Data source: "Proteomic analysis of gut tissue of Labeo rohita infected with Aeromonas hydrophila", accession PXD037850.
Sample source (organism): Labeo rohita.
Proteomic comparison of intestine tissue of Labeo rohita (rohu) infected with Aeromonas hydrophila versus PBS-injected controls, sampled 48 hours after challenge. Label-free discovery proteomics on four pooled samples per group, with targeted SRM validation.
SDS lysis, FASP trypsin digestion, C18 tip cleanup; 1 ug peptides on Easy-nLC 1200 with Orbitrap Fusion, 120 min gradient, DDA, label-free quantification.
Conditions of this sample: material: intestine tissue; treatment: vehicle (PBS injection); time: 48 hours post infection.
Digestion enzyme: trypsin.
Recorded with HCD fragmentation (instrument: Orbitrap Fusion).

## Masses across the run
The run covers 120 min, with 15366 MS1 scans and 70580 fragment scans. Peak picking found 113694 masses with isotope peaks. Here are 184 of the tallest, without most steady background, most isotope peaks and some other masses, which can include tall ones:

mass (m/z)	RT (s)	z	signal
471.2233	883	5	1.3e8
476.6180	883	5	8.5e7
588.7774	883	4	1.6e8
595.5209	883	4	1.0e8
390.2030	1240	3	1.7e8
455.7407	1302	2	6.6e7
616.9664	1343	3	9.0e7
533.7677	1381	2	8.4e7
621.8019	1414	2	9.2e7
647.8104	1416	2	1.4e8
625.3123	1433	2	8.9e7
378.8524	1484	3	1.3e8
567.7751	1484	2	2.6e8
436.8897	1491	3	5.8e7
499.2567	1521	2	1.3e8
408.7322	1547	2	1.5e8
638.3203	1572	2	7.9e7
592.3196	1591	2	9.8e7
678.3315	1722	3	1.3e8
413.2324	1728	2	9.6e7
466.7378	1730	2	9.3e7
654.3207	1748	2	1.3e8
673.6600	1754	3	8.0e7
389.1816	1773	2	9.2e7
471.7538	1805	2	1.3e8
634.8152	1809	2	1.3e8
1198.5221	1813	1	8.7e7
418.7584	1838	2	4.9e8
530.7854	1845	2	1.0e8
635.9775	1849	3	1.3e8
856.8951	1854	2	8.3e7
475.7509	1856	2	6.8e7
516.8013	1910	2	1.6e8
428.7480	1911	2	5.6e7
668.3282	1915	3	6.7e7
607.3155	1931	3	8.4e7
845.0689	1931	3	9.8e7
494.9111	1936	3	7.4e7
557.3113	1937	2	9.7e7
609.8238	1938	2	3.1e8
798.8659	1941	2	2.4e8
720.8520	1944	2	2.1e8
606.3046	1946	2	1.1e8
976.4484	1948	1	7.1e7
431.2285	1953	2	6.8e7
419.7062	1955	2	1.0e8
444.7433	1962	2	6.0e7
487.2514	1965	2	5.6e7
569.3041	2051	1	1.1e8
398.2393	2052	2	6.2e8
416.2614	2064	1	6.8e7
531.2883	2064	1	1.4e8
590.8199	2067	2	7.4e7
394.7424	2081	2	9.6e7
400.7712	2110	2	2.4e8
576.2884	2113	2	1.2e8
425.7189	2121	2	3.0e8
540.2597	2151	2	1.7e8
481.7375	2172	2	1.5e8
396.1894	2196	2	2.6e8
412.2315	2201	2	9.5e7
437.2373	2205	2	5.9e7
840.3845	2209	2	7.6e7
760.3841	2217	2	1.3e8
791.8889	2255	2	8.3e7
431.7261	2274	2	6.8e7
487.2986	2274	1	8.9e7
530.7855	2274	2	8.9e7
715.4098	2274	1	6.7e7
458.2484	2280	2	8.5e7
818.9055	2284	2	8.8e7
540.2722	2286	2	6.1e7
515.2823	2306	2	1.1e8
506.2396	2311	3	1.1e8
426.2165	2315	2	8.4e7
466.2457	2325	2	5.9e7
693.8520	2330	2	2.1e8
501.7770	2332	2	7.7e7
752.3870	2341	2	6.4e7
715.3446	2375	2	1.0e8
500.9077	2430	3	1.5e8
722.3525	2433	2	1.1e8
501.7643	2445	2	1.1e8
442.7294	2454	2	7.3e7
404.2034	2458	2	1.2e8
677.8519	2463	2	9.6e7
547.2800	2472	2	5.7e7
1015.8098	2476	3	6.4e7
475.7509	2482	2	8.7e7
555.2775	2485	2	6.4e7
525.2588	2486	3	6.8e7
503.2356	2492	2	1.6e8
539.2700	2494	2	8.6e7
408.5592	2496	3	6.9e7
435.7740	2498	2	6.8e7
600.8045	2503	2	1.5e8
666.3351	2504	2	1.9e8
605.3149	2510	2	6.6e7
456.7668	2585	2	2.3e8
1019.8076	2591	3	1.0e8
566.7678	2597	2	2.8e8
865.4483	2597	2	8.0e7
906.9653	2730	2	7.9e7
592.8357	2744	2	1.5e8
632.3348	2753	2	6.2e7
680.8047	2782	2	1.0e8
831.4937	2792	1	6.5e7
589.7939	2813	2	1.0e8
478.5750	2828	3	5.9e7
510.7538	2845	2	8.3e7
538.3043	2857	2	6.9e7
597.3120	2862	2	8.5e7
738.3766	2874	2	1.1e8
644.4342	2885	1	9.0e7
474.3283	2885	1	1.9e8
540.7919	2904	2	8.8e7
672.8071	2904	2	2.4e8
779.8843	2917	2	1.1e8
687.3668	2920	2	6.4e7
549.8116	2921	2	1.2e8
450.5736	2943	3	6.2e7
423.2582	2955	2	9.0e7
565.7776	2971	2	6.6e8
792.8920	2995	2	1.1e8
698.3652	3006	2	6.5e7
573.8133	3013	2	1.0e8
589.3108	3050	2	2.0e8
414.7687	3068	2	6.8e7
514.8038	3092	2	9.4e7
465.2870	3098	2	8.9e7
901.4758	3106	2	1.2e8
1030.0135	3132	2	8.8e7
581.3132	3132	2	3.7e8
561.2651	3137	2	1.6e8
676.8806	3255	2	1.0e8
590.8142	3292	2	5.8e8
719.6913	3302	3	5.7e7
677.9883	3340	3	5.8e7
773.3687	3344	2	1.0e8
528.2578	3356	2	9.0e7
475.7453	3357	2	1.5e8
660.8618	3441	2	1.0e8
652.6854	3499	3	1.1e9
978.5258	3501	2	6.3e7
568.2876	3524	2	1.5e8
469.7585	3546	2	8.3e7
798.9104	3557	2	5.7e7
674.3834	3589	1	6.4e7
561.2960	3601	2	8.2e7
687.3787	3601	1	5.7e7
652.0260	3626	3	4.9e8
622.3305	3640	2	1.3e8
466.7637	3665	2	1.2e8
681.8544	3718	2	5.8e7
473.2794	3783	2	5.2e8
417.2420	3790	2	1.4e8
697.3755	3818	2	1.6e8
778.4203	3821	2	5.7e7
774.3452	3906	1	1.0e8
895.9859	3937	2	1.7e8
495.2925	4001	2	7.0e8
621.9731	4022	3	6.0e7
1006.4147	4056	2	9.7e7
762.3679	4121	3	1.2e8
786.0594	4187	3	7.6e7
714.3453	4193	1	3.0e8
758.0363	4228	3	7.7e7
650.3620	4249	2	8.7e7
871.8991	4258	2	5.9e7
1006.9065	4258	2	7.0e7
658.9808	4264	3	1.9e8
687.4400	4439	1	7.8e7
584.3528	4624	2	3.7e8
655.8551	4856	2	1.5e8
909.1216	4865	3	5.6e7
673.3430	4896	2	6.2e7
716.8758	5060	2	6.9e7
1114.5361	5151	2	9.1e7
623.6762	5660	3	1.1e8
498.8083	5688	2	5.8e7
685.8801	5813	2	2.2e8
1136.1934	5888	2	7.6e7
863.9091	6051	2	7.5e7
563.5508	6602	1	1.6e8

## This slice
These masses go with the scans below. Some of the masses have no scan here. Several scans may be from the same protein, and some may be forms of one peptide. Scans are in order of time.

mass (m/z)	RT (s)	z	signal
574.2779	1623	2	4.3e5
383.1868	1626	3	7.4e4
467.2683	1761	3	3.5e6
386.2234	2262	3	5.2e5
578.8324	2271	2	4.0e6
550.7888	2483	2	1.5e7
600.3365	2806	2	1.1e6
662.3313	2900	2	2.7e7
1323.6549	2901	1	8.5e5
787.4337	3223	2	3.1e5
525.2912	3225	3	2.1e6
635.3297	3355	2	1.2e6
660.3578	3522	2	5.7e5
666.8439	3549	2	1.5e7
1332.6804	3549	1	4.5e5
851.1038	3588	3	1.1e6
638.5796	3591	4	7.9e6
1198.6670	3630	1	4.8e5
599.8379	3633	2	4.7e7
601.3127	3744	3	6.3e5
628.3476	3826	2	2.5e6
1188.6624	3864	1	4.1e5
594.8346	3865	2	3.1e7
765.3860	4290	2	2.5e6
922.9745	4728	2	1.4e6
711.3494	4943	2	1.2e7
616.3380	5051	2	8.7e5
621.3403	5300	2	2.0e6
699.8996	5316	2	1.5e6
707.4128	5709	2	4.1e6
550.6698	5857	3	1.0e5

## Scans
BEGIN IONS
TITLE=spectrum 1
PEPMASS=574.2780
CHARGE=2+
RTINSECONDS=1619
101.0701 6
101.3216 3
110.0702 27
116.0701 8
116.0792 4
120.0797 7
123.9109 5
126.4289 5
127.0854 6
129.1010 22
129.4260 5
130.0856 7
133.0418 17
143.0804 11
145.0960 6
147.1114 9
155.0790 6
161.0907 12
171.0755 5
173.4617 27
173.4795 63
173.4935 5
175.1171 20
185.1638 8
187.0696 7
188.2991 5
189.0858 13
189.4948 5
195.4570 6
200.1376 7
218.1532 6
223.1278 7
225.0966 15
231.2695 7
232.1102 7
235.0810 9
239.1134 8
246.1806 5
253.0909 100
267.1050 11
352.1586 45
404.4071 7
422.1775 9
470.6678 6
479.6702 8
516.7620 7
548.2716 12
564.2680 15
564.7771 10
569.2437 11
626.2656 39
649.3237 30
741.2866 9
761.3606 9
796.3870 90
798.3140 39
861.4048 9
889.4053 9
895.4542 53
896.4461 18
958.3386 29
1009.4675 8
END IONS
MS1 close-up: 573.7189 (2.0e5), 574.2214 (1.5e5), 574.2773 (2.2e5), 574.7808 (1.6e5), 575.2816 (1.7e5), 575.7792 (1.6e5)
Peak annotations: 253.0909: b2 | 796.3870: y8 | 895.4542: y9 | 352.1586: b3 | 649.3237: y7 | 110.0702: imm H | 175.1171: y1 | 225.0966: a2 | 548.2716: y6 | 143.0804: int(AA) | 235.0810: b2-H2O | 516.7620: y10++ | 120.0797: imm F
Suggested sequence: DHVFTAASGSR, probability 0.99
Protein: Collagen alpha-3(VI) chain-like protein (ROHU_018803, A0A498NB91)

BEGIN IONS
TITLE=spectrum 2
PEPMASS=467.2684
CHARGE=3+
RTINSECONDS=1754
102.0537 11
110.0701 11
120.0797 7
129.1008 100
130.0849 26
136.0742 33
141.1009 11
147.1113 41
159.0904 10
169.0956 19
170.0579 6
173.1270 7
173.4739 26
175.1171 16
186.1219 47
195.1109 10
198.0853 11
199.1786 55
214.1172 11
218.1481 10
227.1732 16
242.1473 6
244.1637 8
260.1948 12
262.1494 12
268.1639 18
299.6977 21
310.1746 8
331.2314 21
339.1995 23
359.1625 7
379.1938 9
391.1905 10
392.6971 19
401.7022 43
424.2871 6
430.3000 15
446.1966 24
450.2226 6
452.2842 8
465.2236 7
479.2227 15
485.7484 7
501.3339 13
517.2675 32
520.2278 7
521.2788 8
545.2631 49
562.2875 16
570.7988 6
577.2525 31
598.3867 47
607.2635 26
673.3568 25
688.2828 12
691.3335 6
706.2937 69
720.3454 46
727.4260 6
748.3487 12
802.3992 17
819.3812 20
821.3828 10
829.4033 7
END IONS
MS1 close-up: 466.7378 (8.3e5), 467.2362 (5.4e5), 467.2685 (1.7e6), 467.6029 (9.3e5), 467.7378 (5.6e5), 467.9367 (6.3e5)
Peak annotations: 129.1008: y1-H2O | 545.2631: b5 | 598.3867: y6 | 401.7022: b7++ | 147.1113: y1 | 517.2675: a5 | 130.0849: y1-NH3 | 673.3568: b6 | 446.1966: b4 | 339.1995: int(PAVA) | 299.6977: y6++ | 331.2314: y3 | 392.6971: b7-H2O++ | 268.1639: int(PAV) | 802.3992: b7 | 562.2875: b11-NH3++ | 430.3000: y4 | 501.3339: y5 | 260.1948: y2 | 102.0537: imm E | 452.2842: int(PAVAL) | 485.7484: b9++ | 359.1625: b3 | 727.4260: y7 | 242.1473: int(AVA) | 570.7988: b11++
Suggested sequence: SRDSVKEPAVALK, probability 0.99
Protein: Collagen alpha-3(VI) chain-like protein (ROHU_018803, A0A498NB91)
Apparently also in the isolation window: LLEGEESR/2 at m/z 466.74, with 175.1171: y1 | 227.1732: b2 | 262.1494: y2 | 391.1905: y3 | 520.2278: y4 | 577.2525: y5 | 706.2937: y6 | 819.3812: y7

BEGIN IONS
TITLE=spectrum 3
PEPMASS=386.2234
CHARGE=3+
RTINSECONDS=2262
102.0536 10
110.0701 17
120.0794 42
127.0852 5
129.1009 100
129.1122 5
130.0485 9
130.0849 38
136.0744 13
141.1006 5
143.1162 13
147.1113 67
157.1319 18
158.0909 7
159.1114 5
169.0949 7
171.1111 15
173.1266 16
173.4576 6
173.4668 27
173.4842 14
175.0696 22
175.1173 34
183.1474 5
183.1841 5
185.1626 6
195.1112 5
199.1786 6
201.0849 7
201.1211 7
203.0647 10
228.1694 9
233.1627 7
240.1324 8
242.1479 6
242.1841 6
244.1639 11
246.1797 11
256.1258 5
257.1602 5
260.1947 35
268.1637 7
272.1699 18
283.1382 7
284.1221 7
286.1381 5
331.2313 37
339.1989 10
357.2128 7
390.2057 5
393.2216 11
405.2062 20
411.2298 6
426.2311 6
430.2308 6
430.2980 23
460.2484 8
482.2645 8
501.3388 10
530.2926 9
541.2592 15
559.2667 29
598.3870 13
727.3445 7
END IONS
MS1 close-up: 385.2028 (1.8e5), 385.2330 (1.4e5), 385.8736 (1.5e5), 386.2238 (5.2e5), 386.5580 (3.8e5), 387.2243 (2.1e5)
Against scan 2, the neutral mass is about 243.13 Da lighter. The peaks in common include scan 2's y1, y2, y3, y4, y5 and y6. Moved by the same mass: scan 2's b4 to 203.0647 (b2 here), b6 to 430.2308 (b4 here), b7 to 559.2667 (b5 here).
Peak annotations: 129.1009: y1-H2O | 147.1113: y1 | 130.0849: y1-NH3 | 331.2313: y3 | 260.1947: y2 | 559.2667: b5 | 430.2980: y4 | 175.0696: a2 | 405.2062: b8-NH3++ | 541.2592: b5-H2O | 598.3870: y6 | 203.0647: b2 | 339.1989: int(PAVA) | 102.0536: imm E | 501.3388: y5 | 284.1221: b3-H2O | 357.2128: int(VKE) | 268.1637: int(PAV) | 242.1479: int(AVA) | 242.1841: y2-H2O | 426.2311: int(KEPA) | 430.2308: b4
Suggested sequence: DSVKEPAVALK, probability 0.99
Protein: Collagen alpha-3(VI) chain-like protein (ROHU_018803, A0A498NB91)

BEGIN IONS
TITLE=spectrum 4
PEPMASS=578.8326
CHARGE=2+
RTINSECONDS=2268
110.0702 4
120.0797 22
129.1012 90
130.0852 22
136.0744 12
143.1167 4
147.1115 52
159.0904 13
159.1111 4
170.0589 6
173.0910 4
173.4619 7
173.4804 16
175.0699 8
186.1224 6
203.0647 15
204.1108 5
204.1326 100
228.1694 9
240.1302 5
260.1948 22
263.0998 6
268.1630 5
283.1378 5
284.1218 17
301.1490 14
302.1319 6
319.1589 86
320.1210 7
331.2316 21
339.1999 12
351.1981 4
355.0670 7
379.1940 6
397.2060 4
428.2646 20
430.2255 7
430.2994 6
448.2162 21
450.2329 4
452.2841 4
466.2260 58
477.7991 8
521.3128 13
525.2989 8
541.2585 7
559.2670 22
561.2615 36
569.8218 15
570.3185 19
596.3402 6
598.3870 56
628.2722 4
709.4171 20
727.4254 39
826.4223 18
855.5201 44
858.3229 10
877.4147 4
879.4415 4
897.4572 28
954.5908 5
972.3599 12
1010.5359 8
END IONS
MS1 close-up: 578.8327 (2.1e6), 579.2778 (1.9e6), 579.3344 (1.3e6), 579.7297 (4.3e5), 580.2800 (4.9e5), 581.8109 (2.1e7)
Same neutral mass as scan 3, in a different charge state and at about the same time. Recurring here: that scan's b2, b4, b5, y1, y2, y3, y4 and y6.
Peak annotations: 129.1012: y1-H2O | 598.3870: y6 | 147.1115: y1 | 855.5201: y8 | 727.4254: y7 | 897.4572: b9 | 130.0852: y1-NH3 | 559.2670: b5 | 260.1948: y2 | 331.2316: y3 | 428.2646: y8++ | 709.4171: y7-H2O | 570.3185: precursor-NH3++ | 826.4223: b8 | 284.1218: b3-H2O | 569.8218: precursor-H2O++ | 203.0647: b2 | 521.3128: y10++ | 339.1999: int(PAVA) | 228.1694: int(VK) | 477.7991: y9++ | 1010.5359: b10 | 175.0699: a2 | 541.2585: b5-H2O | 430.2255: b4 | 302.1319: b3 | 430.2994: y4 | 268.1630: int(PAV) | 954.5908: y9 | 452.2841: int(PAVAL) | 397.2060: int(EPAV) | 879.4415: b9-H2O
Suggested sequence: DSVKEPAVALK, probability 0.99
Protein: Collagen alpha-3(VI) chain-like protein (ROHU_018803, A0A498NB91)

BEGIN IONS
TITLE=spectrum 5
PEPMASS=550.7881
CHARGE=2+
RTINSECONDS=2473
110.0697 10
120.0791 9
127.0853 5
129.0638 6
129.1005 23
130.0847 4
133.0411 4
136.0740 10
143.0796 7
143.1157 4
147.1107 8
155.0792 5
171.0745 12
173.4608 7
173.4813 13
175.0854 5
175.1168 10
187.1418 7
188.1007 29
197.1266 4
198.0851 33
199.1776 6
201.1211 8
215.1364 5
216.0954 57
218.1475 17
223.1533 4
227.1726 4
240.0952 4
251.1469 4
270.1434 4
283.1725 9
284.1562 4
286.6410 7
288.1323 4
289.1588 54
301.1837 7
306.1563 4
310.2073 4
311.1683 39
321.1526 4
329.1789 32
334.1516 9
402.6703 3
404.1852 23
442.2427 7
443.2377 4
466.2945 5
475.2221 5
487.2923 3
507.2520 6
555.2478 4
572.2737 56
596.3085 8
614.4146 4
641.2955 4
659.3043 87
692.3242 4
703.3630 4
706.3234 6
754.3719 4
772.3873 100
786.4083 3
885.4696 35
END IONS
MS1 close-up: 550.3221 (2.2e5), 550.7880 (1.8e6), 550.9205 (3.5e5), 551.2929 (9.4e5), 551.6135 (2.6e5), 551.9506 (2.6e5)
Peak annotations: 772.3873: y8 | 659.3043: y7 | 216.0954: b2 | 572.2737: y6 | 289.1588: y3 | 311.1683: b3-H2O | 885.4696: y9 | 198.0851: b2-H2O | 329.1789: b3 | 188.1007: a2 | 404.1852: y4 | 175.1168: y1 | 201.1211: int(LS) | 187.1418: int(TI-CO) | 301.1837: a3 | 286.6410: y6++ | 199.1776: int(IL-CO) | 215.1364: int(TI) | 475.2221: y5 | 641.2955: y7-H2O | 443.2377: y9++ | 227.1726: int(IL) | 321.1526: y7-H2O++ | 197.1266: int(TI-H2O) | 754.3719: y8-H2O | 555.2478: y6-NH3
Suggested sequence: NTILSPAN[Deamidated]GGR, probability 0.99
Protein: Collagen alpha-3(VI) chain-like protein (ROHU_018803, A0A498NB91)

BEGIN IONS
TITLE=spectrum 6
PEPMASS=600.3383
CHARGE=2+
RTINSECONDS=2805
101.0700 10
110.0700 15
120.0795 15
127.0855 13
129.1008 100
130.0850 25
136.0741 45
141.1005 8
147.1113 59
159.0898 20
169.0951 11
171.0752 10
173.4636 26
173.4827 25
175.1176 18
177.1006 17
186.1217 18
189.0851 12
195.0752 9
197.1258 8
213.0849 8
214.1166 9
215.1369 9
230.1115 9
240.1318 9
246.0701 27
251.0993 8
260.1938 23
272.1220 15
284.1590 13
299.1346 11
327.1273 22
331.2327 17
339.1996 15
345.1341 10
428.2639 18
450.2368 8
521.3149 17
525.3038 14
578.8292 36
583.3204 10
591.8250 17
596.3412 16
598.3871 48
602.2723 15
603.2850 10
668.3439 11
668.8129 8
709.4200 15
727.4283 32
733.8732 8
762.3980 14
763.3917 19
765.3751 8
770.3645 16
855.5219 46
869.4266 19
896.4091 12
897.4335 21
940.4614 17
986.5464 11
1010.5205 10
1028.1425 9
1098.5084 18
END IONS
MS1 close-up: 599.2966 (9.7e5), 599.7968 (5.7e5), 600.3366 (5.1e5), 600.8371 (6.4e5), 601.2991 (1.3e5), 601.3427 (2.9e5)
Relative to scan 4, the neutral mass is about 43.01 Da heavier. Recurring here: scan 4's y1, y2, y3, y6, y7, y8, y8++ and y10++. Moved by the same mass: scan 4's b2 to 246.0701, b3 to 345.1341, b5 to 602.2723, b8 to 869.4266, b9 to 940.4614.
Peak annotations: 129.1008: y1-H2O | 147.1113: y1 | 598.3871: y6 | 855.5219: y8 | 727.4283: y7 | 246.0701: b2 | 130.0850: y1-NH3 | 260.1938: y2 | 327.1273: b3-H2O | 869.4266: b8 | 428.2639: y8++ | 331.2327: y3 | 521.3149: y10++ | 940.4614: b9 | 770.3645: b7 | 709.4200: y7-H2O | 602.2723: b5 | 339.1996: int(PAVA) | 345.1341: b3
Suggested sequence: [Carbamyl]-DSVKEPAVALK, probability 0.80
Protein: Collagen alpha-3(VI) chain-like protein (ROHU_018803, A0A498NB91), if the peptide is right

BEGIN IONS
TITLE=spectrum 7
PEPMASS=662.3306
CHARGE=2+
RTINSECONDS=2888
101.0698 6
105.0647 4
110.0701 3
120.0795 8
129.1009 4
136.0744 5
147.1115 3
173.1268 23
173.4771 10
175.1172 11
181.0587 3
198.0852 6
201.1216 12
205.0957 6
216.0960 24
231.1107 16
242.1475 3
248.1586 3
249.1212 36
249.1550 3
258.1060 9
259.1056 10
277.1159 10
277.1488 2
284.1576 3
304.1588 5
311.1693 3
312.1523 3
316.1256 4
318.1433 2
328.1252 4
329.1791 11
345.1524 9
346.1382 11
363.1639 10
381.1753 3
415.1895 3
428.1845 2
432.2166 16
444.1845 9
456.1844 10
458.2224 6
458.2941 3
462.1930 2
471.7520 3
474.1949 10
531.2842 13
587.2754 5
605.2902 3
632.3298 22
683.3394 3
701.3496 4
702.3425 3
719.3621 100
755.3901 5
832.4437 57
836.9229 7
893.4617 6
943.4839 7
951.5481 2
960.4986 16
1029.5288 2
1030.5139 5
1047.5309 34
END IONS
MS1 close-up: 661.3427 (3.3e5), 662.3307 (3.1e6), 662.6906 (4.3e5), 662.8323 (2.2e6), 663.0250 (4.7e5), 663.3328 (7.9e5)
Peak annotations: 719.3621: y6 | 832.4437: y7 | 249.1212: a2 | 1047.5309: y9 | 216.0960: int(SQ) | 173.1268: int(LS-CO) | 632.3298: y5 | 960.4986: y8 | 432.2166: y3 | 531.2842: y4 | 201.1216: int(LS) | 329.1791: int(SQL) | 175.1172: y1 | 346.1382: b3-H2O | 259.1056: b2-H2O | 277.1159: b2 | 363.1639: int(FSQ) | 474.1949: b4-H2O | 345.1524: int(FSQ-H2O) | 258.1060: int(QE) | 120.0795: imm F | 943.4839: y8-NH3 | 198.0852: int(SQ-H2O) | 101.0698: imm Q | 458.2224: int(TVQE) | 304.1588: y2 | 587.2754: b5-H2O | 1030.5139: y9-NH3 | 701.3496: y6-H2O | 471.7520: y8-H2O++ | 415.1895: y3-NH3 | 605.2902: b5 | 242.1475: int(QL) | 311.1693: int(SQL-H2O) | 1029.5288: y9-H2O
Suggested sequence: EFSQLSTVQER, probability 0.99
Protein: Collagen alpha-3(VI) chain-like protein (ROHU_018803, A0A498NB91)

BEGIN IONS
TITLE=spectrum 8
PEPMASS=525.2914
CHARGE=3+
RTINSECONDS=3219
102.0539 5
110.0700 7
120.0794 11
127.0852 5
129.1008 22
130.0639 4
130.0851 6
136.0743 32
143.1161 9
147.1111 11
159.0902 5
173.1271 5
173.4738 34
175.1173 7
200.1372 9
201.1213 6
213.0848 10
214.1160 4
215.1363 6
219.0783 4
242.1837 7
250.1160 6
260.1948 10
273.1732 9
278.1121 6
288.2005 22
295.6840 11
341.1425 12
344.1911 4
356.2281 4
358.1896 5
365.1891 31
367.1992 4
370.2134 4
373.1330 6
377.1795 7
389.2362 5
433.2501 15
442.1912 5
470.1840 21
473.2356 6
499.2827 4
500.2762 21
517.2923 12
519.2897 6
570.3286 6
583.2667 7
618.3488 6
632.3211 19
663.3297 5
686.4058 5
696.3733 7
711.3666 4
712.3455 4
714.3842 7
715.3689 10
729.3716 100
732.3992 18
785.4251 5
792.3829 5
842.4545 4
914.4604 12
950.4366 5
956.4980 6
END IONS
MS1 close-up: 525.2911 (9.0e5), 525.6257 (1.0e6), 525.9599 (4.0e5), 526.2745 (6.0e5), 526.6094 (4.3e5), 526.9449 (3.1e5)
Peak annotations: 729.3716: y6 | 136.0743: imm Y | 365.1891: y6++ | 129.1008: y1-H2O | 470.1840: int(PDQE) | 632.3211: y5 | 732.3992: b6 | 517.2923: y4 | 341.1425: int(PDQ) | 147.1111: y1 | 260.1948: y2 | 715.3689: b6-NH3 | 213.0848: int(PD) | 583.2667: int(PDQEL) | 242.1837: b2 | 377.1795: int(NYV) | 714.3842: b12++ | 130.0851: y1-NH3 | 250.1160: int(NY-CO) | 618.3488: b5 | 519.2897: b4 | 278.1121: int(NY) | 373.1330: int(DQE) | 956.4980: y8 | 358.1896: b6-NH3++ | 102.0539: imm E | 389.2362: y3 | 842.4545: y7 | 711.3666: y6-H2O | 214.1160: int(VN) | 712.3455: y6-NH3 | 499.2827: y4-H2O | 356.2281: b3
Suggested sequence: LKNYVNLPDQELK, probability 0.99
Protein: Collagen alpha-3(VI) chain-like protein (ROHU_018803, A0A498NB91)
Apparently also in the isolation window: RIYPPSAEYPDLR/3 at m/z 526.28, with 175.1173: y1 | 288.2005: y2 | 433.2501: b3 | 500.2762: y4 | 785.4251: b7 | 792.3829: y6 | 914.4604: b8

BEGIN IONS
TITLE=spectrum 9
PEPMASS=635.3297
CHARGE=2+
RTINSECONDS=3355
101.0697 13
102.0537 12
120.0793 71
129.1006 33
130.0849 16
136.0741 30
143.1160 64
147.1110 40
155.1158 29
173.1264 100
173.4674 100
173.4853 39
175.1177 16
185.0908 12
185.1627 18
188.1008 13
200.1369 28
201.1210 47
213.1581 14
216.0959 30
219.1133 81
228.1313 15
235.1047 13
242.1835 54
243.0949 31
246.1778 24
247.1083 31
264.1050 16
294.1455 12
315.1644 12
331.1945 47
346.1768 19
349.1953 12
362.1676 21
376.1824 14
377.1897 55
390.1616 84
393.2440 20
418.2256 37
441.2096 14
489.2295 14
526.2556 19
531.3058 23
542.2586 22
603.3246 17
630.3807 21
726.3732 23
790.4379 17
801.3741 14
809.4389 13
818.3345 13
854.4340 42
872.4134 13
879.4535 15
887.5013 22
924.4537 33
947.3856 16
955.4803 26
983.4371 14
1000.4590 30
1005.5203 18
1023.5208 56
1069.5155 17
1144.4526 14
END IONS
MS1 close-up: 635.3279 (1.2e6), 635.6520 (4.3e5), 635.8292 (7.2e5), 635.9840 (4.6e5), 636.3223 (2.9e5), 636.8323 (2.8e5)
Peak annotations: 173.1264: a2 | 120.0793: imm F | 201.1210: b2 | 854.4340: y8 | 147.1110: y1 | 129.1006: y1-H2O | 955.4803: y9 | 726.3732: y6 | 542.2586: y4 | 526.2556: b6-H2O | 1005.5203: y10-CH4SO | 603.3246: precursor-CH4SO++ | 790.4379: y8-CH4SO | 1069.5155: y10 | 130.0849: y1-NH3 | 441.2096: y3 | 315.1644: b3 | 294.1455: y2
Suggested sequence: SLNTGAALTFM[Oxidation]K, probability 0.99
Protein: Collagen alpha-3(VI) chain-like protein (ROHU_018803, A0A498NB91)

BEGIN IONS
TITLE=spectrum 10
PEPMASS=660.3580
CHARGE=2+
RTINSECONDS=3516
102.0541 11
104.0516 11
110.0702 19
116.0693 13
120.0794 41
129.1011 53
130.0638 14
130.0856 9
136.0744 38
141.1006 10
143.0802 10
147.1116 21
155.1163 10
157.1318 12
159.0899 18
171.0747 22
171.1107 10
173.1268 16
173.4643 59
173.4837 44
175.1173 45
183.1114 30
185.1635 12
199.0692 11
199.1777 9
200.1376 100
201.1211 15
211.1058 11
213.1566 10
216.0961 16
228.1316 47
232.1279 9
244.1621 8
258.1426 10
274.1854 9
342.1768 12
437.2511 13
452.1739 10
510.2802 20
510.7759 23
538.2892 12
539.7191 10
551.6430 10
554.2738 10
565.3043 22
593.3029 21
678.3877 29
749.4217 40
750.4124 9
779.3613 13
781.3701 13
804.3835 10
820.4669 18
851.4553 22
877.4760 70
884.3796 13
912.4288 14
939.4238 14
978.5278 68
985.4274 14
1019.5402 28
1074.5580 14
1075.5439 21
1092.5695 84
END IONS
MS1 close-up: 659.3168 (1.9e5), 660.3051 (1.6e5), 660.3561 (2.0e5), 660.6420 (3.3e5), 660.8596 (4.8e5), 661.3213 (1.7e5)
Peak annotations: 200.1376: a2 | 1092.5695: y10 | 877.4760: y8 | 978.5278: y9 | 228.1316: b2 | 175.1173: y1 | 749.4217: y6 | 136.0744: imm Y | 678.3877: y5 | 565.3043: y4 | 1075.5439: y10-NH3 | 820.4669: y7 | 216.0961: int(NT) | 1074.5580: y10-H2O | 437.2511: y3 | 342.1768: b3 | 211.1058: b2-NH3 | 143.0802: int(AA) | 274.1854: y2
Suggested sequence: NLNTGAALQYVR, probability 0.99
Protein: Collagen alpha-3(VI) chain-like protein (ROHU_018803, A0A498NB91)

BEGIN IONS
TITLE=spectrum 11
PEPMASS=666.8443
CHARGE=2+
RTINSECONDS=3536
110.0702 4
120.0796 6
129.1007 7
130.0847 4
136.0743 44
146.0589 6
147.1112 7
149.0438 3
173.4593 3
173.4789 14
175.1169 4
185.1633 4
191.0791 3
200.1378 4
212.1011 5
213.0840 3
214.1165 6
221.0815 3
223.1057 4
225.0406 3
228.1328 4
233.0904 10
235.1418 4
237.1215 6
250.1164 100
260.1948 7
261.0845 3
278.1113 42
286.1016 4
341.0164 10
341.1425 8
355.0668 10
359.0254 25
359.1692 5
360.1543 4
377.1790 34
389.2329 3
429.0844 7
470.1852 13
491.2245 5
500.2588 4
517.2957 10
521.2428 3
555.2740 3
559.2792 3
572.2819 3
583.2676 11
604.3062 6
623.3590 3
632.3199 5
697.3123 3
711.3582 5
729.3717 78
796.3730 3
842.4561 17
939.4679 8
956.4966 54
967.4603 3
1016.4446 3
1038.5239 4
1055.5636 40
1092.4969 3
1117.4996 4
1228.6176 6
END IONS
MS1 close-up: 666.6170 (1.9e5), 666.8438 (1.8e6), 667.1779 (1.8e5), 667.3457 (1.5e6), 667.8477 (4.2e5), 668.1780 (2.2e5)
Compared with scan 8, this peptide measures about 241.18 Da lighter. Shared peaks include that scan's y1, y2, y3, y4, y5, y6, y7 and y8. Moved by the same mass: that scan's b4 to 278.1113 (b2 here), b5 to 377.1790 (b3 here), b6 to 491.2245 (b4 here).
Peak annotations: 250.1164: a2 | 729.3717: y6 | 956.4966: y8 | 136.0743: imm Y | 278.1113: b2 | 1055.5636: y9 | 377.1790: b3 | 842.4561: y7 | 470.1852: int(PDQE) | 583.2676: int(PDQEL) | 517.2957: y4 | 939.4679: y8-NH3 | 341.1425: int(PDQ) | 147.1112: y1 | 260.1948: y2 | 129.1007: y1-H2O | 604.3062: b5 | 214.1165: int(VN) | 632.3199: y5 | 359.1692: b3-H2O | 491.2245: b4 | 711.3582: y6-H2O | 200.1378: int(NL-CO) | 360.1543: b3-NH3 | 228.1328: int(NL) | 130.0847: y1-NH3 | 261.0845: b2-NH3 | 213.0840: int(PD) | 389.2329: y3
Suggested sequence: NYVNLPDQELK, probability 0.99
Protein: Collagen alpha-3(VI) chain-like protein (ROHU_018803, A0A498NB91)

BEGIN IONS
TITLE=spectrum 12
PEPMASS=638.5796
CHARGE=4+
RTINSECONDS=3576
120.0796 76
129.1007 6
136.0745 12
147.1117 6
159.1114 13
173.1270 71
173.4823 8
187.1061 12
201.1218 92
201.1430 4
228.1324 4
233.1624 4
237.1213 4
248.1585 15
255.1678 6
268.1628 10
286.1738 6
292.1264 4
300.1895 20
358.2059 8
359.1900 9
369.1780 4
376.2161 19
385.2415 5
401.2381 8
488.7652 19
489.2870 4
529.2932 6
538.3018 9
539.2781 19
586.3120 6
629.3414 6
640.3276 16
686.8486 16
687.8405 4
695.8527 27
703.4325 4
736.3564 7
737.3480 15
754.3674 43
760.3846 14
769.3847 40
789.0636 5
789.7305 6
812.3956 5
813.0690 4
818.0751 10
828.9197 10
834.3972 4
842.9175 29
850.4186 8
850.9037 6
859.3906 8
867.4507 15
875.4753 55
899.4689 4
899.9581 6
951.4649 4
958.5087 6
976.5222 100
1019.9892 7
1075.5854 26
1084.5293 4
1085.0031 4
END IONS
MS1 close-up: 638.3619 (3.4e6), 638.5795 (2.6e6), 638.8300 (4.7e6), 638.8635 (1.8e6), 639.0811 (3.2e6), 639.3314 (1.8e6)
Peak annotations: 120.0796: imm F | 754.3674: y6 | 769.3847: b14++ | 842.9175: b15++ | 695.8527: b13++ | 376.2161: y3 | 539.2781: y4 | 686.8486: b13-H2O++ | 640.3276: y5 | 248.1585: y2 | 737.3480: y6-NH3 | 867.4507: y7 | 760.3846: b14-H2O++ | 159.1114: a2 | 136.0745: imm Y | 187.1061: b2 | 268.1628: b3-H2O | 818.0751: y21+++ | 359.1900: y3-NH3 | 358.2059: y3-H2O | 850.4186: y7-NH3 | 736.3564: y6-H2O | 1019.9892: y17++ | 129.1007: y1-H2O | 147.1117: y1 | 286.1738: b3 | 789.0636: y20+++ | 385.2415: b4 | 951.4649: y16++ | 292.1264: int(YQ) | 899.4689: b16++ | 228.1324: int(VQ) | 369.1780: y6-NH3++
Suggested sequence: VSVVQHSERPSPSFFLNTYQTK, probability 0.99
Protein: Collagen alpha-3(VI) chain-like protein (ROHU_018803, A0A498NB91)

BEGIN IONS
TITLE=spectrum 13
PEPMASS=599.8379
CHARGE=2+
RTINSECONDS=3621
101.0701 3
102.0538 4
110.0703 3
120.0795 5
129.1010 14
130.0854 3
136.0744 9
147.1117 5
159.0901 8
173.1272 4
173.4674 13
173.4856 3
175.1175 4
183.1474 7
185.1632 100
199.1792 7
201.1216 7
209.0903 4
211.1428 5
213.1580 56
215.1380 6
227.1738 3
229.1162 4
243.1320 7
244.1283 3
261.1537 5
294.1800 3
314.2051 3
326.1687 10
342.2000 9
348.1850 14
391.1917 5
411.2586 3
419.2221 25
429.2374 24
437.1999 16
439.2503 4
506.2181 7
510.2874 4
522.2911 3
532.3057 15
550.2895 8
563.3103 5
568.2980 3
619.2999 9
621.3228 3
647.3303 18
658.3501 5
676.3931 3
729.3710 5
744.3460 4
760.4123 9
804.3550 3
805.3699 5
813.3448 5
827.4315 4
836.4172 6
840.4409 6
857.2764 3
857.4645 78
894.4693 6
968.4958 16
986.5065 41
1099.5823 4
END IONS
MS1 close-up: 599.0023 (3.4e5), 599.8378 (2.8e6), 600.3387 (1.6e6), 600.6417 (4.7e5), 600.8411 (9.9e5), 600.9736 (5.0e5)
Peak annotations: 185.1632: a2 | 857.4645: y8 | 213.1580: b2 | 986.5065: y9 | 419.2221: y4 | 429.2374: y8++ | 647.3303: y6 | 968.4958: y9-H2O | 532.3057: y5 | 129.1010: y1-H2O | 348.1850: y3 | 326.1687: int(PLD) | 342.2000: b3 | 760.4123: y7 | 243.1320: int(IE) | 201.1216: int(LD-CO) | 183.1474: int(PL-CO) | 215.1380: int(IE-CO) | 840.4409: y8-NH3 | 261.1537: y2 | 147.1117: y1 | 211.1428: int(PL) | 102.0538: imm E | 1099.5823: y10 | 510.2874: int(PLDIA) | 229.1162: int(LD) | 439.2503: b4 | 314.2051: a3 | 244.1283: y2-NH3 | 411.2586: a4 | 130.0854: y1-NH3
Suggested sequence: VIEPLDIASNK, probability 0.99
Protein: Collagen alpha-3(VI) chain-like protein (ROHU_018803, A0A498NB91)

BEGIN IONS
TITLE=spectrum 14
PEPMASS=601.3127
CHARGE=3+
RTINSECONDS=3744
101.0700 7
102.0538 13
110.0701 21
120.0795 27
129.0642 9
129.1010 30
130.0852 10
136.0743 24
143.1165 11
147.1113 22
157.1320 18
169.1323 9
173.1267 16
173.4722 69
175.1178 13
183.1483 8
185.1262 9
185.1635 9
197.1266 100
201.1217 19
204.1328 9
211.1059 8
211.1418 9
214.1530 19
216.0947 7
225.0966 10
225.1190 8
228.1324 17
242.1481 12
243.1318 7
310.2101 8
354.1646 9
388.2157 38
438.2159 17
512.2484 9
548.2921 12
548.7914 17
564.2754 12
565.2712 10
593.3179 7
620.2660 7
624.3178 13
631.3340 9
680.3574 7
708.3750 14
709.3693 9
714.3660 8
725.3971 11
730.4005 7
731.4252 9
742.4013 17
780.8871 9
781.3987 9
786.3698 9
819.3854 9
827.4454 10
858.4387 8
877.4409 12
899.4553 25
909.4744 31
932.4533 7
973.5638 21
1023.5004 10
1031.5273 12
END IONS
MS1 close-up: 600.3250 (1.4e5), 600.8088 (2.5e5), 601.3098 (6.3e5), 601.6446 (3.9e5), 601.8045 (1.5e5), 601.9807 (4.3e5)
Peak annotations: 909.4744: y8 | 129.1010: y1-H2O | 120.0795: imm F | 147.1113: y1 | 110.0701: imm H | 214.1530: a2 | 438.2159: b8-H2O++ | 708.3750: y6-NH3 | 102.0538: imm E | 242.1481: b2 | 725.3971: y6 | 130.0852: y1-NH3 | 354.1646: b3-NH3 | 780.8871: y14++ | 225.1190: b2-NH3 | 101.0700: a1
Suggested sequence: QIEAISHNPSFAFNVK, probability 0.90
Protein: Collagen alpha-3(VI) chain-like protein (ROHU_018803, A0A498NB91)

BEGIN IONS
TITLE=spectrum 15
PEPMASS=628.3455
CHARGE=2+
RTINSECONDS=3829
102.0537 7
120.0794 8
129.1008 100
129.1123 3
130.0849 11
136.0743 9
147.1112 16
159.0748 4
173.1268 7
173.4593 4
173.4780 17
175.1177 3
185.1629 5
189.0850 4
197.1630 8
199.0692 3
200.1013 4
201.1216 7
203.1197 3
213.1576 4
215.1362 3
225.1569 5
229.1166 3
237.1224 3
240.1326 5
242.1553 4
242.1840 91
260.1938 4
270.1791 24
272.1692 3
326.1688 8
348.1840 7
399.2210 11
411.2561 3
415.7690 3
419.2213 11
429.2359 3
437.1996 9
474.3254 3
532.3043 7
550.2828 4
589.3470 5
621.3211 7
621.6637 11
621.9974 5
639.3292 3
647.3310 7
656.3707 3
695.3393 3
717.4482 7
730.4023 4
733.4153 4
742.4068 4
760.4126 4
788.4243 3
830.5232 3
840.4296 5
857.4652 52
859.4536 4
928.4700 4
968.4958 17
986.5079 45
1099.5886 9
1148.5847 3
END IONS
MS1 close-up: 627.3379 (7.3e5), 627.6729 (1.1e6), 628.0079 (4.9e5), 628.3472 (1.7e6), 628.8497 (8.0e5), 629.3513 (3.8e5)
Against scan 13, this peptide measures about 57.02 Da heavier. Shared peaks include scan 13's y4, y5, y6, y7, y8, y8++, y9 and y10. Moved by the same mass: that scan's b2 to 270.1791, b3 to 399.2210.
Peak annotations: 129.1008: a1 | 242.1840: a2 | 857.4652: y8 | 986.5079: y9 | 270.1791: b2 | 968.4958: y9-H2O | 147.1112: y1 | 419.2213: y4 | 130.0849: y1-NH3 | 399.2210: b3 | 1099.5886: y10 | 326.1688: int(PLD) | 201.1216: int(LD-CO) | 532.3043: y5 | 348.1840: y3 | 647.3310: y6 | 102.0537: imm E | 742.4068: y7-H2O | 760.4126: y7 | 159.0748: int(AS) | 429.2359: y8++ | 229.1166: int(LD)
Suggested sequence: [Carbamidomethyl]-VIEPLDIASNK, probability 0.80
Protein: Collagen alpha-3(VI) chain-like protein (ROHU_018803, A0A498NB91), if the peptide is right

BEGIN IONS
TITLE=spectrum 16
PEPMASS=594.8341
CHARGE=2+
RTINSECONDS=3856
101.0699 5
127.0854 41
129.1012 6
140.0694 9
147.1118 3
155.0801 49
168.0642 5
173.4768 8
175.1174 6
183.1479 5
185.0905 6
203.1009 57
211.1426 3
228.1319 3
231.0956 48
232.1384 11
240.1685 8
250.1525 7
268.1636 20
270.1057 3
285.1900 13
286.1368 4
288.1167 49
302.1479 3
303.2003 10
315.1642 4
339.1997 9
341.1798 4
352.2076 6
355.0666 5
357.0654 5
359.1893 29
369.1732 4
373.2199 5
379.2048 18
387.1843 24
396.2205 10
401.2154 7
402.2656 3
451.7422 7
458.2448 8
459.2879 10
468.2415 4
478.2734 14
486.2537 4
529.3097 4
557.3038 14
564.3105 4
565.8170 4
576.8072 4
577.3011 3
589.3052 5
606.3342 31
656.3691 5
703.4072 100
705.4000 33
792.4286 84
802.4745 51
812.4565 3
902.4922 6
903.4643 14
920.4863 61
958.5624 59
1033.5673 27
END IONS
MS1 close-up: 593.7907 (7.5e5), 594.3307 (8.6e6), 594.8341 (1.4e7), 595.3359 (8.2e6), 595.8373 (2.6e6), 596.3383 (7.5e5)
Peak annotations: 703.4072: y7 | 958.5624: y10 | 203.1009: a2 | 802.4745: y8 | 288.1167: b3 | 231.0956: b2 | 359.1893: a4 | 387.1843: b4 | 557.3038: int(PFGVGV) | 285.1900: y3-H2O | 459.2879: y5 | 303.2003: y3 | 401.2154: int(VPFG) | 129.1012: y1-H2O | 352.2076: y7++ | 486.2537: b5 | 369.1732: b4-H2O | 468.2415: b5-H2O | 286.1368: int(EGV) | 302.1479: int(PFG) | 270.1057: b3-H2O | 402.2656: y4 | 147.1118: y1
Suggested sequence: TEGVVPFGVGVK, probability 0.99
Protein: Collagen alpha-3(VI) chain-like protein (ROHU_018803, A0A498NB91)
Apparently also in the isolation window: GPLQSVQVFGR/2 at m/z 594.33, with 155.0801: b2 | 175.1174: y1 | 232.1384: y2 | 268.1636: b3 | 379.2048: y3 | 396.2205: b4 | 478.2734: y4 | 606.3342: y5 | 705.4000: y6 | 792.4286: y7 | 920.4863: y8 | 1033.5673: y9

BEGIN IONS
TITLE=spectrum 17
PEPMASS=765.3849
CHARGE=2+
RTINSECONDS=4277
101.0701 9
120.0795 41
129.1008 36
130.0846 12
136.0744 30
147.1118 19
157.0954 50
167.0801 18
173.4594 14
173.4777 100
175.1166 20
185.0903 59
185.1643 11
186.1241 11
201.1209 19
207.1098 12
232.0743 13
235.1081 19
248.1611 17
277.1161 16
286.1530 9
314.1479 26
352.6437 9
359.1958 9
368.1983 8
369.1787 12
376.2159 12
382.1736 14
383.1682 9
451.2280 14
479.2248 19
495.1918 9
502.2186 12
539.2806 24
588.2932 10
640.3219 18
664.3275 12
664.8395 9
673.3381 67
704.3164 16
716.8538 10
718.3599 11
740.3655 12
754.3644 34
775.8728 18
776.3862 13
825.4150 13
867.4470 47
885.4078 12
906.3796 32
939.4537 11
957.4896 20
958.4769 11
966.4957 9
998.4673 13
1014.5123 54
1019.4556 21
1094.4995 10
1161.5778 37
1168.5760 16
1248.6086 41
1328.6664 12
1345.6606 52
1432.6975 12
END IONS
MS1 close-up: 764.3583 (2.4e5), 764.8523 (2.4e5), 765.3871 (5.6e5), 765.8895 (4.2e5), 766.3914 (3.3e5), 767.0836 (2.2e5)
Relative to scan 12, the neutral mass is about 1021.53 Da lighter. The peaks in common include that scan's y1, y2, y3, y4, y5, y6 and y7.
Peak annotations: 673.3381: y11++ | 185.0903: b2 | 1014.5123: y8 | 1345.6606: y11 | 157.0954: a2 | 867.4470: y7 | 120.0795: imm F | 1248.6086: y10 | 1161.5778: y9 | 129.1008: y1-H2O | 754.3644: y6 | 136.0744: imm Y | 539.2806: y4 | 147.1118: y1 | 479.2248: int(PSFF) | 167.0801: b2-H2O | 640.3219: y5 | 248.1611: y2 | 382.1736: int(SFF) | 776.3862: b7 | 664.3275: y11-H2O++ | 369.1787: b4 | 1432.6975: y12 | 130.0846: y1-NH3 | 376.2159: y3 | 716.8538: y12++ | 359.1958: y3-NH3 | 101.0701: imm Q
Suggested sequence: PSPSFFLNTYQTK, probability 0.99
Protein: Collagen alpha-3(VI) chain-like protein (ROHU_018803, A0A498NB91)

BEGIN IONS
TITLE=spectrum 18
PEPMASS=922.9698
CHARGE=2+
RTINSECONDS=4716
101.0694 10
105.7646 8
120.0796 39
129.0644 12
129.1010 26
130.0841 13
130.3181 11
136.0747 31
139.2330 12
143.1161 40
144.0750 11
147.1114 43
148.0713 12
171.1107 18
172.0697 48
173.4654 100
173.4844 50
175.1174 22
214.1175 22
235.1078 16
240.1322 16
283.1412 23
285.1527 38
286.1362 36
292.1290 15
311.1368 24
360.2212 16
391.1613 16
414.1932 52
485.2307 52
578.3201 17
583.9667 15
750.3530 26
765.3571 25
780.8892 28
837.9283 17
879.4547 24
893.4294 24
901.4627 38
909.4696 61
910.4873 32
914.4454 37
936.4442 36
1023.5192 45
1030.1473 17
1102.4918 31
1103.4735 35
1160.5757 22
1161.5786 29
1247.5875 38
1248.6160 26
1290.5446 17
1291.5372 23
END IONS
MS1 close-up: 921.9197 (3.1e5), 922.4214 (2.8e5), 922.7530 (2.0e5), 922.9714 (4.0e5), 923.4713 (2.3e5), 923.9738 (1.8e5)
Compared with scan 14, the neutral mass is about 43.01 Da heavier. Recurring here: that scan's y1, y8 and y14++. Shifted by that mass: that scan's b2 to 285.1527.
Peak annotations: 909.4696: y8 | 414.1932: b3 | 485.2307: b4 | 172.0697: b1 | 1023.5192: y9 | 147.1114: y1 | 120.0796: imm F | 285.1527: b2 | 914.4454: precursor-NH3++ | 936.4442: b8 | 1161.5786: y10 iso1 | 780.8892: y14++ | 129.1010: y1-H2O | 1160.5757: y10 | 578.3201: y5 | 360.2212: y3 | 130.0841: y1-NH3 | 144.0750: a1 | 101.0694: imm Q
Suggested sequence: [Carbamyl]-QIEAISHNPSFAFNVK, probability 0.90
Protein: Collagen alpha-3(VI) chain-like protein (ROHU_018803, A0A498NB91)

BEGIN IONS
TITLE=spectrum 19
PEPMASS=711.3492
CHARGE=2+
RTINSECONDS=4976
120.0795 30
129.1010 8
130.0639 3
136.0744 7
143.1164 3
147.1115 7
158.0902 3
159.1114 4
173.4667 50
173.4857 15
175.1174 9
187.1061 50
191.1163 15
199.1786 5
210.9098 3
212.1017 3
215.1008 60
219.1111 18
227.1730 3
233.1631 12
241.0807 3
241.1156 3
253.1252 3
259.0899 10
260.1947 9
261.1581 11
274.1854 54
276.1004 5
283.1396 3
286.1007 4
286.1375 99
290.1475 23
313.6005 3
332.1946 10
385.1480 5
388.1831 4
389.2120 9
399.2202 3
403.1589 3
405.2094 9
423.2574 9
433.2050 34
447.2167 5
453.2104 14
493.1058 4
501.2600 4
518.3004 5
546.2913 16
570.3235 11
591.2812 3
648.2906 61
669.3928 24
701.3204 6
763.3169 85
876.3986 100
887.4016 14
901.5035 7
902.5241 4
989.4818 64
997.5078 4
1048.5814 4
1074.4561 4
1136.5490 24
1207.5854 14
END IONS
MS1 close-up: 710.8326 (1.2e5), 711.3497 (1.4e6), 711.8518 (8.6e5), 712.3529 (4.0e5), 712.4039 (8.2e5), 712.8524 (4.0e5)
Peak annotations: 876.3986: y8 | 286.1375: b3 | 763.3169: y7 | 989.4818: y9 | 648.2906: y6 | 215.1008: b2 | 274.1854: y2 | 187.1061: a2 | 433.2050: b4 | 120.0795: imm F | 1136.5490: y10 | 219.1111: int(AF) | 546.2913: b5 | 191.1163: int(AF-CO) | 1207.5854: y11 | 233.1631: int(FL-CO) | 261.1581: int(FL) | 332.1946: int(AFL) | 405.2094: a4 | 389.2120: y3 | 175.1174: y1 | 199.1786: int(LI-CO) | 399.2202: int(LIDG) | 227.1730: int(LI) | 158.0902: y1-NH3
Suggested sequence: DVAFLIDGSDDVR, probability 0.99
Protein: Collagen alpha-3(VI) chain-like protein (ROHU_018803, A0A498NB91)

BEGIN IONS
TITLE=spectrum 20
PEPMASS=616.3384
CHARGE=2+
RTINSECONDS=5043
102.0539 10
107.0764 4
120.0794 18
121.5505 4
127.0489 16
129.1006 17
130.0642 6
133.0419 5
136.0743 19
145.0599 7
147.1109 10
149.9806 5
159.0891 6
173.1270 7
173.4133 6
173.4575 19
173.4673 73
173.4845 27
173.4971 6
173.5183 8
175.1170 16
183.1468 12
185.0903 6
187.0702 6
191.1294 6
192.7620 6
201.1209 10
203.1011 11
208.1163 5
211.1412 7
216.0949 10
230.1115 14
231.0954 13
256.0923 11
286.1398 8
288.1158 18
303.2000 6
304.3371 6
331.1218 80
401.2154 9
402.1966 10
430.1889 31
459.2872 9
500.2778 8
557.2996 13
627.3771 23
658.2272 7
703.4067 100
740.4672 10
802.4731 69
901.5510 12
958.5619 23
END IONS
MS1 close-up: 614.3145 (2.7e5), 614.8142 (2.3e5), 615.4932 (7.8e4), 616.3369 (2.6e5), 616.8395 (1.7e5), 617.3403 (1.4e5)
Compared with scan 16, this peptide measures about 43.01 Da heavier. Recurring here: scan 16's y1, y3, y5, y7, y8 and y10. Moved by the same mass: scan 16's b3 to 331.1218, b4 to 430.1889.
Peak annotations: 703.4067: y7 | 331.1218: b3 | 802.4731: y8 | 430.1889: b4 | 958.5619: y10 | 120.0794: imm F | 129.1006: y1-H2O | 557.2996: int(PFGVGV) | 256.0923: b2-H2O | 147.1109: y1 | 402.1966: a4 | 102.0539: imm E | 459.2872: y5 | 401.2154: int(VPFG) | 145.0599: b1 | 303.2000: y3 | 187.0702: int(EG)
Suggested sequence: [Carbamyl]-TEGVVPFGVGVK, probability 0.90
Protein: Collagen alpha-3(VI) chain-like protein (ROHU_018803, A0A498NB91)

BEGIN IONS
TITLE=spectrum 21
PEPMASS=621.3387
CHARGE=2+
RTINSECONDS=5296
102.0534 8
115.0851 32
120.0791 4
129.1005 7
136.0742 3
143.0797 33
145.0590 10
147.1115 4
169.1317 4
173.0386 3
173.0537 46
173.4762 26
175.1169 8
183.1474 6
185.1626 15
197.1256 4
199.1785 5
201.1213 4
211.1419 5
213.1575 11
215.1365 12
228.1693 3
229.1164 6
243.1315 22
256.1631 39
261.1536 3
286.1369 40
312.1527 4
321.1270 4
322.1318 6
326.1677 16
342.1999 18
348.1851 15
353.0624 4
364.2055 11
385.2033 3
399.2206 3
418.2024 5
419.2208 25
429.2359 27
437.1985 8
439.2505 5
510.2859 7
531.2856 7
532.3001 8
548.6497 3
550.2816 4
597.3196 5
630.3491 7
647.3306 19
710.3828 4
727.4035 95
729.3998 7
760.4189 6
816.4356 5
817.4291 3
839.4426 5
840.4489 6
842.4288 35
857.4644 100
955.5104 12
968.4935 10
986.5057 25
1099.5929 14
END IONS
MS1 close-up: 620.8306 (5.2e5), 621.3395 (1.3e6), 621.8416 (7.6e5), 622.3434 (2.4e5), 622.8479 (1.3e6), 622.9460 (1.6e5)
Against scan 13, this peptide measures about 43.00 Da heavier. The peaks in common include scan 13's y4, y5, y6, y7, y8, y8++, y9 and y10. Shifted by that mass: scan 13's b2 to 256.1631, b3 to 385.2033.
Peak annotations: 857.4644: y8 | 256.1631: b2 | 143.0797: b1 | 115.0851: a1 | 429.2359: y8++ | 419.2208: y4 | 986.5057: y9 | 243.1315: int(IE) | 647.3306: y6 | 342.1999: int(LDI) | 326.1677: int(PLD) | 348.1851: y3 | 1099.5929: y10 | 215.1365: int(IE-CO) | 968.4935: y9-H2O | 532.3001: y5 | 102.0534: imm E | 129.1005: y1-H2O | 510.2859: int(PLDIA) | 760.4189: y7 | 229.1164: int(LD) | 183.1474: int(PL-CO) | 597.3196: int(PLDIAS) | 439.2505: int(PLDI) | 211.1419: int(PL) | 201.1213: int(LD-CO) | 147.1115: y1 | 261.1536: y2 | 385.2033: b3 | 228.1693: a2
Suggested sequence: [Carbamyl]-VIEPLDIASNK, probability 0.80
Protein: Collagen alpha-3(VI) chain-like protein (ROHU_018803, A0A498NB91), if the peptide is right

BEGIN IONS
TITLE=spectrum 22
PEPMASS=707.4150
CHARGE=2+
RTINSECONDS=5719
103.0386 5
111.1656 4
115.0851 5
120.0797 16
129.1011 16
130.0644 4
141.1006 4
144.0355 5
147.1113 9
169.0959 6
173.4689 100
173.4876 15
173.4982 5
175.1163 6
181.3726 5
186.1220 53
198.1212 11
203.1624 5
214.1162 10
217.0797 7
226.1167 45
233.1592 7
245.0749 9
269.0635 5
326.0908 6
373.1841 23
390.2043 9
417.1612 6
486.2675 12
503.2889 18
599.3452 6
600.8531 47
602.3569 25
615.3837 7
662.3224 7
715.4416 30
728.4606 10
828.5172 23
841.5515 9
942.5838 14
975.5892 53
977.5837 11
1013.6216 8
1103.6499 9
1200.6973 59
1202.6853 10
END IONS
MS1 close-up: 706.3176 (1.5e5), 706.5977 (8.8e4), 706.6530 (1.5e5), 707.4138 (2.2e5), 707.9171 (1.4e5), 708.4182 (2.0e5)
Peak annotations: 1200.6973: y11 | 975.5892: y9 | 186.1220: a2 | 600.8531: y11++ | 226.1167: int(PQ) | 715.4416: y7 | 602.3569: y6 | 828.5172: y8 | 373.1841: y4-NH3 | 503.2889: y5 | 120.0797: imm F | 486.2675: y5-NH3 | 198.1212: int(PQ-CO) | 214.1162: b2 | 1103.6499: y10 | 390.2043: y4 | 175.1163: y1 | 599.3452: int(PQFLI)
Suggested sequence: NVPQFLIVLTGGR, probability 0.99
Protein: Collagen alpha-3(VI) chain-like protein (ROHU_018803, A0A498NB91)

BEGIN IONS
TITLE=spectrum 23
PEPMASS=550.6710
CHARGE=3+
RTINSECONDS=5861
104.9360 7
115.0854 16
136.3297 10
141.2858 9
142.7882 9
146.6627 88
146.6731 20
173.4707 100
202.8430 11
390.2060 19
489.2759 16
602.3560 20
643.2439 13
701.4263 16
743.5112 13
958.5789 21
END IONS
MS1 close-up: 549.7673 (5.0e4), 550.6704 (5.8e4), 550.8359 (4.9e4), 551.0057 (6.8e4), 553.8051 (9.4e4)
Peak annotations: 602.3560: y6 | 390.2060: y4 | 701.4263: y7 | 489.2759: y5
Suggested sequence: ILEGVPQVLVLVTGGR, probability 0.90
Protein: Collagen alpha-3(VI) chain-like protein (ROHU_018803, A0A498NB91)

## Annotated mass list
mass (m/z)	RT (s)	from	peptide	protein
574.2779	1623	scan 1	DHVFTAASGSR	Collagen alpha-3(VI) chain-like protein (A0A498NB91)
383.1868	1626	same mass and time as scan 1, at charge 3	DHVFTAASGSR	Collagen alpha-3(VI) chain-like protein (A0A498NB91)
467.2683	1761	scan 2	SRDSVKEPAVALK	Collagen alpha-3(VI) chain-like protein (A0A498NB91)
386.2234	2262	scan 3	DSVKEPAVALK	Collagen alpha-3(VI) chain-like protein (A0A498NB91)
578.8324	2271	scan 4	DSVKEPAVALK	Collagen alpha-3(VI) chain-like protein (A0A498NB91)
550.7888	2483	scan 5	NTILSPAN[Deamidated]GGR	Collagen alpha-3(VI) chain-like protein (A0A498NB91)
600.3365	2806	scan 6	[Carbamyl]-DSVKEPAVALK (uncertain)	Collagen alpha-3(VI) chain-like protein (A0A498NB91), if the peptide is right
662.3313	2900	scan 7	EFSQLSTVQER	Collagen alpha-3(VI) chain-like protein (A0A498NB91)
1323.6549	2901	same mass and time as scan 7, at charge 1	EFSQLSTVQER	Collagen alpha-3(VI) chain-like protein (A0A498NB91)
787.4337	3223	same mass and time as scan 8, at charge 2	LKNYVNLPDQELK	Collagen alpha-3(VI) chain-like protein (A0A498NB91)
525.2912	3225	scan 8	LKNYVNLPDQELK	Collagen alpha-3(VI) chain-like protein (A0A498NB91)
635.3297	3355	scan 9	SLNTGAALTFM[Oxidation]K	Collagen alpha-3(VI) chain-like protein (A0A498NB91)
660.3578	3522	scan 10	NLNTGAALQYVR	Collagen alpha-3(VI) chain-like protein (A0A498NB91)
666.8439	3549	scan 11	NYVNLPDQELK	Collagen alpha-3(VI) chain-like protein (A0A498NB91)
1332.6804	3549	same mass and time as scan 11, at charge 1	NYVNLPDQELK	Collagen alpha-3(VI) chain-like protein (A0A498NB91)
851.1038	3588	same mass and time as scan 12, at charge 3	VSVVQHSERPSPSFFLNTYQTK	Collagen alpha-3(VI) chain-like protein (A0A498NB91)
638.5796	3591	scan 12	VSVVQHSERPSPSFFLNTYQTK	Collagen alpha-3(VI) chain-like protein (A0A498NB91)
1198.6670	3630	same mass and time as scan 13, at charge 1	VIEPLDIASNK	Collagen alpha-3(VI) chain-like protein (A0A498NB91)
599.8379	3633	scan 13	VIEPLDIASNK	Collagen alpha-3(VI) chain-like protein (A0A498NB91)
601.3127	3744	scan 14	QIEAISHNPSFAFNVK	Collagen alpha-3(VI) chain-like protein (A0A498NB91)
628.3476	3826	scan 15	[Carbamidomethyl]-VIEPLDIASNK (uncertain)	Collagen alpha-3(VI) chain-like protein (A0A498NB91), if the peptide is right
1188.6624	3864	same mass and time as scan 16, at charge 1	TEGVVPFGVGVK	Collagen alpha-3(VI) chain-like protein (A0A498NB91)
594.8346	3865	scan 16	TEGVVPFGVGVK	Collagen alpha-3(VI) chain-like protein (A0A498NB91)
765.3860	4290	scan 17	PSPSFFLNTYQTK	Collagen alpha-3(VI) chain-like protein (A0A498NB91)
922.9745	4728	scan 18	[Carbamyl]-QIEAISHNPSFAFNVK	Collagen alpha-3(VI) chain-like protein (A0A498NB91)
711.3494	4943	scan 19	DVAFLIDGSDDVR	Collagen alpha-3(VI) chain-like protein (A0A498NB91)
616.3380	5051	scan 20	[Carbamyl]-TEGVVPFGVGVK	Collagen alpha-3(VI) chain-like protein (A0A498NB91)
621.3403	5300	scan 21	[Carbamyl]-VIEPLDIASNK (uncertain)	Collagen alpha-3(VI) chain-like protein (A0A498NB91), if the peptide is right
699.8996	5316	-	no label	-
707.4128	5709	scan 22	NVPQFLIVLTGGR	Collagen alpha-3(VI) chain-like protein (A0A498NB91)
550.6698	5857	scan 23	ILEGVPQVLVLVTGGR	Collagen alpha-3(VI) chain-like protein (A0A498NB91)

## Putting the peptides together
- Scans 1, 2, 3, 4, 5, 7, 8, 9, 10, 11, 12, 13, 14, 16, 17, 18, 19, 20, 22 and 23: 17 peptides of Collagen alpha-3(VI) chain-like protein (ROHU_018803, A0A498NB91). These scans cover residues 639-651, 664-674, 677-698, 715-737, 741-778, 784-823, 1021-1043 and 1241-1256 of its 4941 residues. Scans 6, 15 and 21 may belong here too.